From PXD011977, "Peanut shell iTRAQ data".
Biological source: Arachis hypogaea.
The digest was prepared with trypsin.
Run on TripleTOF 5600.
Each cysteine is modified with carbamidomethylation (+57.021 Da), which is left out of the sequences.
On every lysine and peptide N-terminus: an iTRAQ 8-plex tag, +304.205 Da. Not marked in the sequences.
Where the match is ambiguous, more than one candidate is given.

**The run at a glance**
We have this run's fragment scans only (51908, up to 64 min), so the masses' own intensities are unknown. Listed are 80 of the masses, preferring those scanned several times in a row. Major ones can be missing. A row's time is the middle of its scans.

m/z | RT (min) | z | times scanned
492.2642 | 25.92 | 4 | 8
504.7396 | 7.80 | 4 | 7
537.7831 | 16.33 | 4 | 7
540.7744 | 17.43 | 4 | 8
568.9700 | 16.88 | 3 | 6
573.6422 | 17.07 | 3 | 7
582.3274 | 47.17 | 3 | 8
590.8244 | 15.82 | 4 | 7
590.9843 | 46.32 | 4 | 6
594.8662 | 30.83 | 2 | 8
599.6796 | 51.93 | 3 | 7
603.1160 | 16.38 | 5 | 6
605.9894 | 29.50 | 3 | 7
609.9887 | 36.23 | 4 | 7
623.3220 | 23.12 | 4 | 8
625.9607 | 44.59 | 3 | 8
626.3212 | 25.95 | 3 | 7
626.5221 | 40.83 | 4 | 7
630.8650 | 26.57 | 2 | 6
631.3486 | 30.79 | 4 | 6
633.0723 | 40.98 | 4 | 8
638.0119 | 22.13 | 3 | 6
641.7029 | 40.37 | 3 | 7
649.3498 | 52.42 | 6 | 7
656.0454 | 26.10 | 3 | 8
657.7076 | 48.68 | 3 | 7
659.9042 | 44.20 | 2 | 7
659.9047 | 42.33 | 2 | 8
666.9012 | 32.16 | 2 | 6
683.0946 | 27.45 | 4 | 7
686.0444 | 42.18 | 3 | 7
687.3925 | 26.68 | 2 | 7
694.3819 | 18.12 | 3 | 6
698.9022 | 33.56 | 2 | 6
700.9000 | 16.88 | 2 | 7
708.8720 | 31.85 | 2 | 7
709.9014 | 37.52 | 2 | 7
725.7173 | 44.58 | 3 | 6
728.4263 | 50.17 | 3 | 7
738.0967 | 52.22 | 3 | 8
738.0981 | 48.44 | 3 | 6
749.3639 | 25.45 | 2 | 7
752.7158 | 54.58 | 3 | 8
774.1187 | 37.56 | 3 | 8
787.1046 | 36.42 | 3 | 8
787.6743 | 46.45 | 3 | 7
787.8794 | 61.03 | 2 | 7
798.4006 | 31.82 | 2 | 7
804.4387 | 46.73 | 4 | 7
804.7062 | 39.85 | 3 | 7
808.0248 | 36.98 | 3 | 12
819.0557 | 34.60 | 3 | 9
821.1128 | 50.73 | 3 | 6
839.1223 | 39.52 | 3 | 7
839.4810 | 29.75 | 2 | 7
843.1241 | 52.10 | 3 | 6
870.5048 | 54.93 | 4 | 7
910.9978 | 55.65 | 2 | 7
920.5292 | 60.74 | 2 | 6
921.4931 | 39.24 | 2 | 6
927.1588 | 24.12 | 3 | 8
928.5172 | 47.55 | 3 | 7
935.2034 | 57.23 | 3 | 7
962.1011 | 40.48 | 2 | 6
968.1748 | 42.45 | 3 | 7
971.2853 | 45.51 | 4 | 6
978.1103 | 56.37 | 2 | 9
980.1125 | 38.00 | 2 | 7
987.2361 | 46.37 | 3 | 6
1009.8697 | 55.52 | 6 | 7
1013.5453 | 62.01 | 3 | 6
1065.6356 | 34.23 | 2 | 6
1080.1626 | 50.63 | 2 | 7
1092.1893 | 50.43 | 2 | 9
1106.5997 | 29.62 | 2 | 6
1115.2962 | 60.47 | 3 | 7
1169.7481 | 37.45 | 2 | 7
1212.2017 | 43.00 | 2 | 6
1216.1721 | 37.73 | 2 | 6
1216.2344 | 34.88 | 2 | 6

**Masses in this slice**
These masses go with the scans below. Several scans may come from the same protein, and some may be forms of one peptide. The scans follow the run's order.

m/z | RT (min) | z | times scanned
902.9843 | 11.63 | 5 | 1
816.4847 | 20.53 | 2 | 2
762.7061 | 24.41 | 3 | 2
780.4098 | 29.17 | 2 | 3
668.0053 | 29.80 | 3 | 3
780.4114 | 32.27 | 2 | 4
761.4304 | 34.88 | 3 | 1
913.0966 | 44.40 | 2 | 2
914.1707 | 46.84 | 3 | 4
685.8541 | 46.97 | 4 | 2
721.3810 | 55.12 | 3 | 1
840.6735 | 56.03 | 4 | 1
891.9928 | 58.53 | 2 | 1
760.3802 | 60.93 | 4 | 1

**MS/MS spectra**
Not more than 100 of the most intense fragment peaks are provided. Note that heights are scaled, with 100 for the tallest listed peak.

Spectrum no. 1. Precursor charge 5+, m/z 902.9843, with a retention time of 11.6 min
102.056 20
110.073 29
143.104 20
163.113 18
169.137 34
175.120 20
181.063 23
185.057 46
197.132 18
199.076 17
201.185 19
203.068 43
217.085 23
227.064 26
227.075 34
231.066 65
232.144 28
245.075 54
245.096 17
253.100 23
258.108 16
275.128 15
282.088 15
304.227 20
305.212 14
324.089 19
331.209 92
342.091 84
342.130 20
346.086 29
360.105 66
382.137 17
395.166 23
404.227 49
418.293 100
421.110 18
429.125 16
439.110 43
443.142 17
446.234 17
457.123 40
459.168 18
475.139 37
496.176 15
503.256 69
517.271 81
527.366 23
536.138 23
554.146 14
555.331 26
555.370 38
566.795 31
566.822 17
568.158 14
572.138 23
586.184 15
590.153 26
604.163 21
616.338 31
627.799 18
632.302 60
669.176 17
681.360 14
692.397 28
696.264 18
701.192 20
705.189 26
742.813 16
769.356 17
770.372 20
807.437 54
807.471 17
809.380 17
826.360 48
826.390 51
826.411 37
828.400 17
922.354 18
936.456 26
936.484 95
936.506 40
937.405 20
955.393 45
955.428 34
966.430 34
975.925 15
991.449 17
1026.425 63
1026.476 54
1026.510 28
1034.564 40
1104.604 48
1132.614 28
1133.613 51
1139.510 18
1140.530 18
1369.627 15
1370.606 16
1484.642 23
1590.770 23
Candidates: {"IHHDEPVVEDDEDDEDDDDEDDEDDDIAEGHEGDVGR": "very strong"}
Fragment ions: 175.120: y1, 232.144: y2, 331.209: y3, 446.234: y4, 503.256: y5, 632.302: y6, 769.356: y7, 826.390: y8, 955.428: y9, 1026.476: y10, 627.799: y12++, 1484.642: y14, 742.813: y14++, 922.354: y17++, 418.293: b1, 807.437: b4, 404.227: b4++, 936.484: b5, 517.271: b6++, 1132.614: b7, 566.795: b7++, 616.338: b8++, 1590.770: b11, 937.405: y9-H2O, 966.430: b14-H2O++, 527.366: a2, 1104.604: a7, 258.108: internal-AEG, 342.091: internal-EDD-H2O, 342.130: internal-DEP, 346.086: internal-DDD, 360.105: internal-EDD, 382.137: internal-HDE, 395.166: internal-AEGH, 102.056: imm(E), 110.073: imm(H), 305.212: intact tag

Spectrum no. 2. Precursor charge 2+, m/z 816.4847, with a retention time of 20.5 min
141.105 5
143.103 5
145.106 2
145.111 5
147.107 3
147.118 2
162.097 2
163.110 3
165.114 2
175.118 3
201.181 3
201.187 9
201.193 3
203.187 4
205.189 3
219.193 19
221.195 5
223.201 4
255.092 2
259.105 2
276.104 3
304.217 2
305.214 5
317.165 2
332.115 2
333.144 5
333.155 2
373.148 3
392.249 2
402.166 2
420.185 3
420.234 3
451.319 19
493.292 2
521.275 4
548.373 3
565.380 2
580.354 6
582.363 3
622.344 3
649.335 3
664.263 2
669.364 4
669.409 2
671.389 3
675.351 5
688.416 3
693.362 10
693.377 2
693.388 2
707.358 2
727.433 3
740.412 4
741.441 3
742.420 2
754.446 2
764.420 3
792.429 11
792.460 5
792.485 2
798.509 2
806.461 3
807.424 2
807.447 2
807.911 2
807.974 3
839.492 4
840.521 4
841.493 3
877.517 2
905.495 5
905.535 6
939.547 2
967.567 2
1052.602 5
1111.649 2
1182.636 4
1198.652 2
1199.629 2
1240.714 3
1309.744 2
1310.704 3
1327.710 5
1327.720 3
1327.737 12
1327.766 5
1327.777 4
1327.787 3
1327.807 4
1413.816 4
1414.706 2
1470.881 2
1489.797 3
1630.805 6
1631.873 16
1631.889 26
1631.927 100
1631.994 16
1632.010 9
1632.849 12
Candidates: {"SETAVLFEK": "strong"}
Fragment ions: 451.319: y1, 580.354: y2, 727.433: y3, 840.521: y4, 1111.649: y7, 1240.714: y8, 392.249: b1, 622.344: b3, 693.377: b4, 792.429: b5, 905.535: b6, 1052.602: b7, 675.351: b4-H2O, 493.292: a2, 807.974: precursor-NH3++, 305.214: intact tag

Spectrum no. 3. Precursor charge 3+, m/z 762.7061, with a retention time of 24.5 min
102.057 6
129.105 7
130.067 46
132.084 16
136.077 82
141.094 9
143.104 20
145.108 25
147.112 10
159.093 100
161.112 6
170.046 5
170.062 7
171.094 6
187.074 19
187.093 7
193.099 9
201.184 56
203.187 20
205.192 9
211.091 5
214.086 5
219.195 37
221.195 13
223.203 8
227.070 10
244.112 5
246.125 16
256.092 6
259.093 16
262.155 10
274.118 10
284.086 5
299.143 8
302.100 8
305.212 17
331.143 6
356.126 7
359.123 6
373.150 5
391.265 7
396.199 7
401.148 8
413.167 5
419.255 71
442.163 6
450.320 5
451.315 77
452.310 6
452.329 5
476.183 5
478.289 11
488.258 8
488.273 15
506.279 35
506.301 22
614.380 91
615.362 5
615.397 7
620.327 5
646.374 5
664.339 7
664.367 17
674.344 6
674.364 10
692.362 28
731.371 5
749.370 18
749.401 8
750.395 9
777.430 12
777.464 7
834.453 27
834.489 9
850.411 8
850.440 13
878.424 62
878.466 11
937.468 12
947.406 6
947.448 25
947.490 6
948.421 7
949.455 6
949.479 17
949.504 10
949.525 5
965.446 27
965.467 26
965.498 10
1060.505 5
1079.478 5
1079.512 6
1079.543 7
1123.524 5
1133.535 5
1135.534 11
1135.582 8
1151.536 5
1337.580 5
Candidates: {"NSWGESWGEDGYYK": "very strong"}
Fragment ions: 451.315: y1, 614.380: y2, 777.430: y3, 834.453: y4, 949.504: y5, 1135.534: y7, 419.255: b1, 506.279: b2, 692.362: b3, 749.401: b4, 878.424: b5, 965.467: b6, 1151.536: b7, 1337.580: b9, 1060.505: y6-H2O, 488.273: b2-H2O, 674.364: b3-H2O, 731.371: b4-H2O, 947.448: b6-H2O, 948.421: b6-NH3, 1133.535: b7-H2O, 391.265: a1, 478.289: a2, 664.367: a3, 937.468: a6, 274.118: internal-SW, 373.150: internal-WGE, 136.077: imm(Y), 159.093: imm(W), 305.212: intact tag

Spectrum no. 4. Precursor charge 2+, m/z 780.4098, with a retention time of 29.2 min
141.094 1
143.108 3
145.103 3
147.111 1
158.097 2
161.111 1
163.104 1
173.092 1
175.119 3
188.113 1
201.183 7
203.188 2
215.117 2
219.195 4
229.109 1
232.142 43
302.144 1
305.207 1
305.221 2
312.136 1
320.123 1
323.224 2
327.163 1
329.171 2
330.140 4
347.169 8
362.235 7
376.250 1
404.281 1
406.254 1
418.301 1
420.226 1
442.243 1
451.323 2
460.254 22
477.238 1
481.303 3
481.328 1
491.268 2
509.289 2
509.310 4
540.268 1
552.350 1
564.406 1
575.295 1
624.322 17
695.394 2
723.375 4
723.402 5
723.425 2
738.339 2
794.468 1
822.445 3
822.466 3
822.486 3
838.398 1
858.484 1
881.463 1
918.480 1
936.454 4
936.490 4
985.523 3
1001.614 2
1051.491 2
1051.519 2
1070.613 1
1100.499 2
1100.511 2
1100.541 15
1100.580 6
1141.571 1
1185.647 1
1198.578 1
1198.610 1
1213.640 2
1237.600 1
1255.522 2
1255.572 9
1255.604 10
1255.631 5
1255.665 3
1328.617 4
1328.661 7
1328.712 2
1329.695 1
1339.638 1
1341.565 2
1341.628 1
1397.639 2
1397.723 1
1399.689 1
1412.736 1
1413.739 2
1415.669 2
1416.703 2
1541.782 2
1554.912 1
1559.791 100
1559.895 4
Candidates: {"GFDVVYDIN(+0.98)GR": "very strong"}
Fragment ions: 175.119: y1, 232.142: y2, 347.169: y3, 460.254: y4, 738.339: y6, 936.490: y8, 1051.519: y9, 1198.578: y10, 362.235: b1, 509.310: b2, 624.322: b3, 723.402: b4, 822.466: b5, 985.523: b6, 1100.541: b7, 1213.640: b8, 1328.661: b9, 215.117: y2-NH3, 330.140: y3-NH3, 442.243: y4-H2O, 918.480: y8-H2O, 481.303: a2, 794.468: a5, 1185.647: a8, 477.238: internal-DVVY

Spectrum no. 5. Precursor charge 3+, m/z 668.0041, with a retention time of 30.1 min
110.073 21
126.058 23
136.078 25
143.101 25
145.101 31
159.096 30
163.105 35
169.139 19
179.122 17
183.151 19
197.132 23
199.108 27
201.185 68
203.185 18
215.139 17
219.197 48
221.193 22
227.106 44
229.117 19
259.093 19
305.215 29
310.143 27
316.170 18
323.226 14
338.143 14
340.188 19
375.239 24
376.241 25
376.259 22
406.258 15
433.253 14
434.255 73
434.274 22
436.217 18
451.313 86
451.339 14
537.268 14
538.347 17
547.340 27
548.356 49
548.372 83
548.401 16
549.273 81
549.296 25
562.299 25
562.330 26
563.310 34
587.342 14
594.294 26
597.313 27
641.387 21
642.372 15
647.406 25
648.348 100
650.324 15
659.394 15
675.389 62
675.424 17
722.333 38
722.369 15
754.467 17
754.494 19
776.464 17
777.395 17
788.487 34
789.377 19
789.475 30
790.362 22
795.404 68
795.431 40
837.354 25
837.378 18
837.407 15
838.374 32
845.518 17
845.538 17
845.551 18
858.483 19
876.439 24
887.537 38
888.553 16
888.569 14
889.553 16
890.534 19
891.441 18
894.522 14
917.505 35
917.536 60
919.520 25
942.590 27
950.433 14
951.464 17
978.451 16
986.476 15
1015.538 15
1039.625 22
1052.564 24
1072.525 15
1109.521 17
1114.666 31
Candidates: {"EDVFVSAIDQGTSSSR": "very strong"}
Fragment ions: 436.217: y4, 537.268: y5, 594.294: y6, 722.333: y7, 837.378: y8, 434.255: b1, 549.273: b2, 648.348: b3, 795.431: b4, 1052.564: b7, 777.395: b4-H2O, 406.258: a1, 305.215: intact tag

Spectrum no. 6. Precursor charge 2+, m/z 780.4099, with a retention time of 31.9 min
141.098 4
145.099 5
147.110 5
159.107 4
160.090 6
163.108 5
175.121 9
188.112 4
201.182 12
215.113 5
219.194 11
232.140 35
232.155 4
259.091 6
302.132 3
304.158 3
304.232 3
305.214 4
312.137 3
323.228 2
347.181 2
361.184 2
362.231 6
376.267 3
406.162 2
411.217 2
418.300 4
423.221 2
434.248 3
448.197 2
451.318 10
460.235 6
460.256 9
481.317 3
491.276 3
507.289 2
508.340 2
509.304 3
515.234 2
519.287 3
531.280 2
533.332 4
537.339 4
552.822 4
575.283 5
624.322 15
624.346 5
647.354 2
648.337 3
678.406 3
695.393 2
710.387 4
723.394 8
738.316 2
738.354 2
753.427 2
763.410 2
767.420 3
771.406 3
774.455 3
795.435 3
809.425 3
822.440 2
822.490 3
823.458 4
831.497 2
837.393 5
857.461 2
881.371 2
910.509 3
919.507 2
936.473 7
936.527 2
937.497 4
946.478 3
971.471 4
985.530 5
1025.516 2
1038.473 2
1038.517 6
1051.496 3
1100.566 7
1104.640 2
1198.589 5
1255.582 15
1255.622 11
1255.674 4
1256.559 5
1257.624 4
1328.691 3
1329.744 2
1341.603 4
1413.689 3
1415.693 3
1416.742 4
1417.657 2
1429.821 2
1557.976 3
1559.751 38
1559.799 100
The same precursor as scan 4, but 3 min later. Recurring here: scan 4's b6, y1, y2, y4, y6, y8, y9 and y10.
Candidates: {"GFDVVYDIN(+0.98)GR": "very strong"}
Fragment ions: 175.121: y1, 232.140: y2, 460.256: y4, 575.283: y5, 738.354: y6, 936.473: y8, 1051.496: y9, 1198.589: y10, 362.231: b1, 509.304: b2, 624.322: b3, 723.394: b4, 985.530: b6, 1100.566: b7, 1328.691: b9, 215.113: y2-NH3, 460.235: y8-NH3++, 481.317: a2, 771.406: precursor-H2O++, 1559.799: precursor, 305.214: intact tag

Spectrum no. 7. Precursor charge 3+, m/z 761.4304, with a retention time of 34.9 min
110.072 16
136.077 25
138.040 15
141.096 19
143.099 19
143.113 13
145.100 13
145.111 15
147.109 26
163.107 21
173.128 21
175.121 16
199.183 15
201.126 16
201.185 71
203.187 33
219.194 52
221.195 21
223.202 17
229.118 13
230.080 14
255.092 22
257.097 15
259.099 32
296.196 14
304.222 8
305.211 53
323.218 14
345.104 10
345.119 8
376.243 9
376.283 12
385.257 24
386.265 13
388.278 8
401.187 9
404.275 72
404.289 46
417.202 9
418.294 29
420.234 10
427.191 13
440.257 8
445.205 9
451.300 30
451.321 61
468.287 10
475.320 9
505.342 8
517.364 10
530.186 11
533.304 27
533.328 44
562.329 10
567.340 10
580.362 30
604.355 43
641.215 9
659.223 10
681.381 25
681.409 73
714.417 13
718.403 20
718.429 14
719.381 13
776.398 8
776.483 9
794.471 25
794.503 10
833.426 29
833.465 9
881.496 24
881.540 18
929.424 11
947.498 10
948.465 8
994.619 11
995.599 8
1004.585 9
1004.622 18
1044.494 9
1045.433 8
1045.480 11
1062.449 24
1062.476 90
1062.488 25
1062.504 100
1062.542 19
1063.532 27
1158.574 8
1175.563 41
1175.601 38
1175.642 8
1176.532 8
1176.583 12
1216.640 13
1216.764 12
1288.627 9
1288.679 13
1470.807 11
Candidates: {"VEANDNDLLLSITEK": "very strong"}
Fragment ions: 451.321: y1, 580.362: y2, 681.409: y3, 794.503: y4, 881.540: y5, 994.619: y6, 404.275: b1, 533.328: b2, 604.355: b3, 718.403: b4, 833.426: b5, 1062.504: b7, 1175.601: b8, 1288.679: b9, 776.483: y4-H2O, 1044.494: b7-H2O, 1045.480: b7-NH3, 1158.574: b8-NH3, 376.283: a1, 345.104: internal-DND, 305.211: intact tag

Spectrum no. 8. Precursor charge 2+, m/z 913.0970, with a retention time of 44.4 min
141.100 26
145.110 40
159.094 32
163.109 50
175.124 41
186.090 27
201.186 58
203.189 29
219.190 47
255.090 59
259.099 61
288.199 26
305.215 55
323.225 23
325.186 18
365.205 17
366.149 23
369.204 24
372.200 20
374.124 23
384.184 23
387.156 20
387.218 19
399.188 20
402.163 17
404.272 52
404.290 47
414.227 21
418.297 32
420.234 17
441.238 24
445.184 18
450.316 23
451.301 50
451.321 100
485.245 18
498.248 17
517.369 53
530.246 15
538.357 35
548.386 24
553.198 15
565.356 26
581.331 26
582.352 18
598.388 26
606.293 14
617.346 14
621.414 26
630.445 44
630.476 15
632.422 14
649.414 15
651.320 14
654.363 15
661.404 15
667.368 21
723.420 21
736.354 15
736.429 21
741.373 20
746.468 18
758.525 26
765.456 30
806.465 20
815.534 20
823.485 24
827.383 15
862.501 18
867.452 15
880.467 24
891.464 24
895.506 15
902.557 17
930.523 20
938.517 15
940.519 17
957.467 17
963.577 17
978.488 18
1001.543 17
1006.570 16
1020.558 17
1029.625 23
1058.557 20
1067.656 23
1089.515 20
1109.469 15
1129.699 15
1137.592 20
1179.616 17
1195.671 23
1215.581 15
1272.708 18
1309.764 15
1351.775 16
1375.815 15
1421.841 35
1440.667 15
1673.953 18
Candidates: {"VILQGVDVVFK": "strong"}
Fragment ions: 451.321: y1, 598.388: y2, 1067.656: y7, 517.369: b2, 630.445: b3, 815.534: b5, 1029.625: b7, 305.215: intact tag

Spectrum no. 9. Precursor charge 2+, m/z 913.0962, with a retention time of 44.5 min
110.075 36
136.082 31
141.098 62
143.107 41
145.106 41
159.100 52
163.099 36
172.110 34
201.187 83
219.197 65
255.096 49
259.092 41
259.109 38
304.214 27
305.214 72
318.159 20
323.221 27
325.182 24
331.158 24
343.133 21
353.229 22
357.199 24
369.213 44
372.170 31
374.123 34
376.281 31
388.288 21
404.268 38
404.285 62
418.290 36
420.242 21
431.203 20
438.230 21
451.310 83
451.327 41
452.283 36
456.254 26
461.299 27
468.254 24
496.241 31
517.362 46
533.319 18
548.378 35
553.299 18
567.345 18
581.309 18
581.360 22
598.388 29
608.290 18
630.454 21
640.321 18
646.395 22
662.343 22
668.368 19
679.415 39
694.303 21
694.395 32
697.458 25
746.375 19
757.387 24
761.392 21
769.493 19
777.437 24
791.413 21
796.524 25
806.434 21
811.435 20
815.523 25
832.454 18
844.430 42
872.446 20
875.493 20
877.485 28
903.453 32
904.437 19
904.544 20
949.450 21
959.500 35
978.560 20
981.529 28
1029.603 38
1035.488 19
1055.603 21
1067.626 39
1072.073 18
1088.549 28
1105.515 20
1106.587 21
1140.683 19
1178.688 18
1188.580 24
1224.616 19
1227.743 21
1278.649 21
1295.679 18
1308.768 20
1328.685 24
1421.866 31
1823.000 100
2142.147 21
The same precursor as scan 8 and at about the same time. The peaks in common include scan 8's b2, b3, b5, y1 and y2.
Candidates: {"VILQGVDVVFK": "very strong"}
Fragment ions: 451.310: y1, 598.388: y2, 697.458: y3, 796.524: y4, 1067.626: y7, 1308.768: y9, 1421.866: y10, 404.285: b1, 517.362: b2, 630.454: b3, 815.523: b5, 1227.743: b9, 581.360: y2-NH3, 1178.688: y8-NH3, 376.281: a1, 904.544: precursor-NH3++, 305.214: intact tag

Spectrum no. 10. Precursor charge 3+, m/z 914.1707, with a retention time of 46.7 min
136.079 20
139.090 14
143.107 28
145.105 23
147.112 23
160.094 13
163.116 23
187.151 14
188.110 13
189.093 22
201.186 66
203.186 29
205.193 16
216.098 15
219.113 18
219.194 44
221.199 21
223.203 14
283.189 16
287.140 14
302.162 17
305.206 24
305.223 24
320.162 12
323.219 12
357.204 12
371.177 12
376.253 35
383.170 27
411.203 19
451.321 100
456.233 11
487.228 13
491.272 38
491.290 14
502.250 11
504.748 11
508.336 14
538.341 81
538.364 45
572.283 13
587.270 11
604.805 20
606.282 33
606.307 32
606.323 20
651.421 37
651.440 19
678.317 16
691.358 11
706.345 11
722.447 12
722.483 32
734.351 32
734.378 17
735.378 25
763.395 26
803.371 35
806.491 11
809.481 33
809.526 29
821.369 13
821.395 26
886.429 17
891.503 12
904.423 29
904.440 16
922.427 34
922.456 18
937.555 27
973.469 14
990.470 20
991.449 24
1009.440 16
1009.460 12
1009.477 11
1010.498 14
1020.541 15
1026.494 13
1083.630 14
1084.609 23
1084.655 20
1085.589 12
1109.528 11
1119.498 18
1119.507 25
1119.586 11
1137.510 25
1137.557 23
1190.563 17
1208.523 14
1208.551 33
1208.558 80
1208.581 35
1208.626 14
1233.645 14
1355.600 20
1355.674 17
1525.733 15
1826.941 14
Candidates: {"ADDQSTSQAFSTLFQSALSK": "very strong"}
Fragment ions: 451.321: y1, 538.341: y2, 651.440: y3, 722.483: y4, 937.555: y6, 376.253: b1, 491.272: b2, 606.307: b3, 734.351: b4, 821.395: b5, 922.456: b6, 1009.477: b7, 1137.510: b8, 1208.581: b9, 803.371: b5-H2O, 904.440: b6-H2O, 991.449: b7-H2O, 1119.507: b8-H2O, 1190.563: b9-H2O, 1525.733: b12-H2O

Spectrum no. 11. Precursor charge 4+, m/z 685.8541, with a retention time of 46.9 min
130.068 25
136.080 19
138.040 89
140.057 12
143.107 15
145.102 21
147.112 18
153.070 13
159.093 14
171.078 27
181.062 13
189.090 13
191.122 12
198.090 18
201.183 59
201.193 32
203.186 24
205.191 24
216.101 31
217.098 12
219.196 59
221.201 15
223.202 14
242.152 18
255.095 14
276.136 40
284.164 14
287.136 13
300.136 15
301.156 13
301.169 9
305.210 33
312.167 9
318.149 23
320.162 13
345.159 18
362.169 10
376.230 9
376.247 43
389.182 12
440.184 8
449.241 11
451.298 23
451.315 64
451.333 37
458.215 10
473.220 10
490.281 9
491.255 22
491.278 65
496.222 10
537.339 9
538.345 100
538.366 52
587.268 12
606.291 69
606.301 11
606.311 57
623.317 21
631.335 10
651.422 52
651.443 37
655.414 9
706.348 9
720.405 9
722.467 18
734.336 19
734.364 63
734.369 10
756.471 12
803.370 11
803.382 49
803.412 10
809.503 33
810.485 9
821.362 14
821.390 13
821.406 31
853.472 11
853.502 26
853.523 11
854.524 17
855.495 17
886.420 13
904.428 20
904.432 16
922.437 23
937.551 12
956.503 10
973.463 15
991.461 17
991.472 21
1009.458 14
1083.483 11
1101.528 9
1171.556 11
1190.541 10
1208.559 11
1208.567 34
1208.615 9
The same neutral mass as scan 10, at another charge and at about the same time. The peaks in common include scan 10's b6, b7, b9, y1, y2, y3, y4 and y6.
Candidates: {"ADDQSTSQAFSTLFQSALSK": "very strong"}
Fragment ions: 451.315: y1, 538.345: y2, 651.443: y3, 722.467: y4, 809.503: y5, 937.551: y6, 376.247: b1, 491.278: b2, 606.301: b3, 734.364: b4, 821.390: b5, 922.437: b6, 1009.458: b7, 1208.567: b9, 803.382: b5-H2O, 904.432: b6-H2O, 991.461: b7-H2O, 1190.541: b9-H2O, 287.136: internal-SQA, 305.210: intact tag

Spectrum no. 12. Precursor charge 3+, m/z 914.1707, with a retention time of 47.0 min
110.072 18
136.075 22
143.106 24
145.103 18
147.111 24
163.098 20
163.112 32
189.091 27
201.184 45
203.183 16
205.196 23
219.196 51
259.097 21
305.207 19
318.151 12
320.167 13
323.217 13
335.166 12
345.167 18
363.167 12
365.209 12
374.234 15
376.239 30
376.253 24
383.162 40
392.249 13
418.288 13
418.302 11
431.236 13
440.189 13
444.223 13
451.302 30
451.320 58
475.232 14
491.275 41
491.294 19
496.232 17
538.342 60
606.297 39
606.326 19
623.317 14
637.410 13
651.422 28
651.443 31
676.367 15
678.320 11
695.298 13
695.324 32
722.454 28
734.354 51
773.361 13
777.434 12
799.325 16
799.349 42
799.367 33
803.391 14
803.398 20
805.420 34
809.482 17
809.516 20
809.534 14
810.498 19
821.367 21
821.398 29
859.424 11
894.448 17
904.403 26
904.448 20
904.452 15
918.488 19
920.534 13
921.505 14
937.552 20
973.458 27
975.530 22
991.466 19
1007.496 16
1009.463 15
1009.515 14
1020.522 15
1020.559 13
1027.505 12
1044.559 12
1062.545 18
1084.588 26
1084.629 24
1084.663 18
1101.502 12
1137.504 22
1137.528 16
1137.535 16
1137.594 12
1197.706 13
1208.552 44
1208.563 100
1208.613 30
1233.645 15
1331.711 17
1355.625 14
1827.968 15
Same precursor as scan 10 and at about the same time. The peaks in common include that scan's b5, b7, b8, b9, y1, y2, y3 and y6.
Candidates: {"ADDQSTSQAFSTLFQSALSK": "very strong"}
Fragment ions: 451.320: y1, 538.342: y2, 651.443: y3, 809.516: y5, 937.552: y6, 1084.629: y7, 1197.706: y8, 376.253: b1, 491.275: b2, 606.297: b3, 734.354: b4, 821.398: b5, 1009.463: b7, 1137.535: b8, 1208.563: b9, 1355.625: b10, 920.534: y6-NH3, 803.391: b5-H2O, 904.448: b6-H2O, 991.466: b7-H2O, 363.167: internal-FQS

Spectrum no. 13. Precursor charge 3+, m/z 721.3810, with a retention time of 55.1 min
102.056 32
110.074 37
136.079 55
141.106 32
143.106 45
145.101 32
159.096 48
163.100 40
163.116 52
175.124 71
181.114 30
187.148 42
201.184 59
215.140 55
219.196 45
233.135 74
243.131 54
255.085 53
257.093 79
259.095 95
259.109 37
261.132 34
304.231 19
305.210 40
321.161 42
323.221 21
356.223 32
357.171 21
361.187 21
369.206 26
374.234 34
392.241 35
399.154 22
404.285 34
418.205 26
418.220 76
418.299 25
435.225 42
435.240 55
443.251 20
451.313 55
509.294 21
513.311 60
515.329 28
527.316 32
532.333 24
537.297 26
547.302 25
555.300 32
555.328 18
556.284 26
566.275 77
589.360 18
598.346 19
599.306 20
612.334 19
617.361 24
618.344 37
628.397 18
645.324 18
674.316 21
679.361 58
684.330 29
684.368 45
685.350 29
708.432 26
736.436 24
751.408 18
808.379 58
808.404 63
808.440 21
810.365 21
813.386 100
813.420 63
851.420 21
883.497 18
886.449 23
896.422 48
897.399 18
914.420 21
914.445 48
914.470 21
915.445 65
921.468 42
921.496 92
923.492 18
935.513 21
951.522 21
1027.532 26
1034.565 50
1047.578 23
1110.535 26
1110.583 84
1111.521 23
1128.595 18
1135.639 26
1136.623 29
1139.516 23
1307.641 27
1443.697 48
Candidates: {"SYEETLTILELMPYR": "very strong"}
Fragment ions: 435.240: y3, 566.275: y4, 679.361: y5, 808.404: y6, 921.496: y7, 1034.565: y8, 1135.639: y9, 392.241: b1, 555.300: b2, 813.386: b4, 914.445: b5, 1027.532: b6, 1128.595: b7, 321.161: y2-NH3, 418.205: y3-NH3, 537.297: b2-H2O, 896.422: b5-H2O, 1110.583: b7-H2O, 527.316: a2, 886.449: a5, 102.056: imm(E)

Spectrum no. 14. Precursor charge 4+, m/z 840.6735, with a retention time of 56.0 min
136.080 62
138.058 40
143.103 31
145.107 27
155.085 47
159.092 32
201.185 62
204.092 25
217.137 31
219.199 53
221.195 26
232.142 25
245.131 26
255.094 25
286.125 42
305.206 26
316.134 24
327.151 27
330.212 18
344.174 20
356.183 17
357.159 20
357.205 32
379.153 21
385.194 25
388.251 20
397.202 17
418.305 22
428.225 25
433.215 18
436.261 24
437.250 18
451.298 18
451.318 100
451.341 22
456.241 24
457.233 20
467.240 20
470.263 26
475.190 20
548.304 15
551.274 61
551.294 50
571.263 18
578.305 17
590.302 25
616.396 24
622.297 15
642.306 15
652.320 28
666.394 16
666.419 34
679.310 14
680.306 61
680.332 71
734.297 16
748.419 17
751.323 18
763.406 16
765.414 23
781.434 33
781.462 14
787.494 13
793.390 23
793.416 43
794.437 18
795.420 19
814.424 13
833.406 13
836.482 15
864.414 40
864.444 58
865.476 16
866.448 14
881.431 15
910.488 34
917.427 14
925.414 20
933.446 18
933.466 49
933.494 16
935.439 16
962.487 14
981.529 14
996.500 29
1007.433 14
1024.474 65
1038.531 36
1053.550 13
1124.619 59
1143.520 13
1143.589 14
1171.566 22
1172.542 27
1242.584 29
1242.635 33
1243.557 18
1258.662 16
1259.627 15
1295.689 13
Candidates: {"MDELACFAPGMVALGSFGYGAEDSQK": "very strong"}
Fragment ions: 451.318: y1, 666.419: y3, 781.434: y4, 910.488: y5, 981.529: y6, 1038.531: y7, 436.261: b1, 551.274: b2, 680.332: b3, 793.416: b4, 864.444: b5, 1024.474: b6, 1171.566: b7, 1242.584: b8, 652.320: a3, 765.414: a4, 286.125: internal-PGM, 357.159: internal-APGM, 385.194: internal-PGMV, 136.080: imm(Y)

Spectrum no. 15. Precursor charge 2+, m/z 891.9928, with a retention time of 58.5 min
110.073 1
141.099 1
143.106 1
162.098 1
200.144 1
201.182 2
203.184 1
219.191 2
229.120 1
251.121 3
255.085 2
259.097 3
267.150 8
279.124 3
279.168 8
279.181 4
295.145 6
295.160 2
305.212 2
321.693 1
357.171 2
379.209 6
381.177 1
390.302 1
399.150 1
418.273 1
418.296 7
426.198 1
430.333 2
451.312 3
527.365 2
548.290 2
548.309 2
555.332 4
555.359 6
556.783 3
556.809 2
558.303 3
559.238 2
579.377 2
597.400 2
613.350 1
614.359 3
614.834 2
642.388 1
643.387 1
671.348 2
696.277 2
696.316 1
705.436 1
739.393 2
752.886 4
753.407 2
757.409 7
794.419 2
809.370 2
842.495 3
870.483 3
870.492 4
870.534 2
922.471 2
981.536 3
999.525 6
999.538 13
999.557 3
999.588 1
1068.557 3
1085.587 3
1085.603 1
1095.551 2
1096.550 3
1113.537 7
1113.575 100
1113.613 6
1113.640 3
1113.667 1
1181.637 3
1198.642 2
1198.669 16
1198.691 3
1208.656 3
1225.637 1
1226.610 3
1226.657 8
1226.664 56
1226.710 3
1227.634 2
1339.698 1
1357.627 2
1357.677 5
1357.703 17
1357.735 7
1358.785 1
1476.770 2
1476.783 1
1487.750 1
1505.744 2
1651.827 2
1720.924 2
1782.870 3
Candidates: {"LHSDLENIMFFI": "very strong"}
Fragment ions: 279.168: y2, 418.296: b1, 555.359: b2, 642.388: b3, 757.409: b4, 870.492: b5, 999.538: b6, 1113.575: b7, 1226.664: b8, 1357.703: b9, 752.886: b10++, 1651.827: b11, 739.393: b4-H2O, 981.536: b6-H2O, 1095.551: b7-H2O, 1096.550: b7-NH3, 548.290: b7-H2O++, 1208.656: b8-H2O, 1339.698: b9-H2O, 1487.750: b10-NH3, 390.302: a1, 527.365: a2, 842.495: a5, 1085.587: a7, 1198.669: a8, 267.150: internal-FF-CO, 295.145: internal-FF, 110.073: imm(H), 305.212: intact tag

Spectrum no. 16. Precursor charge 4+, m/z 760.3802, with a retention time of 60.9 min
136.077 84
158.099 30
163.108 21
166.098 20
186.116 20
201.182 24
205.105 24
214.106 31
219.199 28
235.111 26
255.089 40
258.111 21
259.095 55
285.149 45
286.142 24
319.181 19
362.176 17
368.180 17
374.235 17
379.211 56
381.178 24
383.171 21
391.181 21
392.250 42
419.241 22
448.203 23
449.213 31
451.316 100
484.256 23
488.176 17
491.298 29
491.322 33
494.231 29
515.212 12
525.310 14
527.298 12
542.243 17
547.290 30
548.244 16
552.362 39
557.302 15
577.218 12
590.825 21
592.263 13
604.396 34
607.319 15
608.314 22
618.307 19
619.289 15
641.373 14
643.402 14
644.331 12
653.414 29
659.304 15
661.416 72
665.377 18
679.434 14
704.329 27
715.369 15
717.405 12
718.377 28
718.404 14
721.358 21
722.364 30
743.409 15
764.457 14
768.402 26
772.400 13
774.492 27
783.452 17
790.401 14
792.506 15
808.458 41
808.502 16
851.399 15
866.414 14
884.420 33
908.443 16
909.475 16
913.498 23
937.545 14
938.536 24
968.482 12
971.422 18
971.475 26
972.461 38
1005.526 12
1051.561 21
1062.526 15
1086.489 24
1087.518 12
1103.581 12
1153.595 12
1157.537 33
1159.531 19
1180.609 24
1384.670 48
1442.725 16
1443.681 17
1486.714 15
Candidates: {"SVLGFENEFDLVGGLADSYNLDFGR": "very strong"}
Fragment ions: 379.211: y3, 494.231: y4, 607.319: y5, 721.358: y6, 884.420: y7, 971.475: y8, 1086.489: y9, 1157.537: y10, 1384.670: y13, 392.250: b1, 491.322: b2, 604.396: b3, 661.416: b4, 808.502: b5, 937.545: b6, 1051.561: b7, 1180.609: b8, 1442.725: b10, 362.176: y3-NH3, 704.329: y6-NH3, 866.414: y7-H2O, 790.401: y15-NH3++, 643.402: b4-H2O, 136.077: imm(Y)

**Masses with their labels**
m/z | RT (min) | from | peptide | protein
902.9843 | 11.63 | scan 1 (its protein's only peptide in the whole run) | IHHDEPVVEDDEDDEDDDDEDDEDDDIAEGHEGDVGR | NAC-A/B domain-containing protein (A0A444YQD3) (rests on one peptide)
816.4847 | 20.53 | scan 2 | SETAVLFEK | alanine--glyoxylate transaminase (A0A445DS99)
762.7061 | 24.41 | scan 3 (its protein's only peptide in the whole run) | NSWGESWGEDGYYK | Cysteine proteinase (A0A444YGD5) (rests on one peptide)
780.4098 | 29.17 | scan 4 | GFDVVYDIN(+0.98)GR | NAD-dependent epimerase/dehydratase domain-containing protein (A0A445EHL4)
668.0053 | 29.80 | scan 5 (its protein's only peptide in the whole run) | EDVFVSAIDQGTSSSR | glycerol kinase (A0A445BN08) (rests on one peptide)
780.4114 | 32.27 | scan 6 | GFDVVYDIN(+0.98)GR | NAD-dependent epimerase/dehydratase domain-containing protein (A0A445EHL4)
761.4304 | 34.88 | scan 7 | VEANDNDLLLSITEK | Beta-adaptin-like protein (A0A445B4A4)
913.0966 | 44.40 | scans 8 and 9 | VILQGVDVVFK | Protein argonaute (A0A444ZHF6)
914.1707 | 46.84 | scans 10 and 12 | ADDQSTSQAFSTLFQSALSK | Beta-adaptin-like protein (A0A445B4A4)
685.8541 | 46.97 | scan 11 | ADDQSTSQAFSTLFQSALSK | Beta-adaptin-like protein (A0A445B4A4)
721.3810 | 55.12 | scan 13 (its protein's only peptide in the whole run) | SYEETLTILELMPYR | Large ribosomal subunit protein uL22c (A0A444YH59) (rests on one peptide)
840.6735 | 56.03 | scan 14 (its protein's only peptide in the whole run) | MDELACFAPGMVALGSFGYGAEDSQK | alpha-1,2-Mannosidase (A0A445BQU4) (rests on one peptide)
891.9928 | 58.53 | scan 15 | LHSDLENIMFFI | Protein argonaute (A0A444ZHF6)
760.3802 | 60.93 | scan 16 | SVLGFENEFDLVGGLADSYNLDFGR | NAD-dependent epimerase/dehydratase domain-containing protein (A0A445EHL4)

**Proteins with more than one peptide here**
- Scans 4, 6 and 16: 2 peptides of NAD-dependent epimerase/dehydratase domain-containing protein (Ahy_A02g009633, A0A445EHL4). These scans cover residues 136-146 and 337-361 of its 384 residues.
- Scans 7, 10, 11 and 12: 2 peptides of Beta-adaptin-like protein (Ahy_A10g048123, A0A445B4A4). These scans cover residues 665-679 and 851-870 of its 874 residues.
- Scans 8, 9 and 15: 2 peptides of Protein argonaute (Ahy_B04g070511, A0A444ZHF6). These scans cover residues 264-274 and 973-984 of its 984 residues.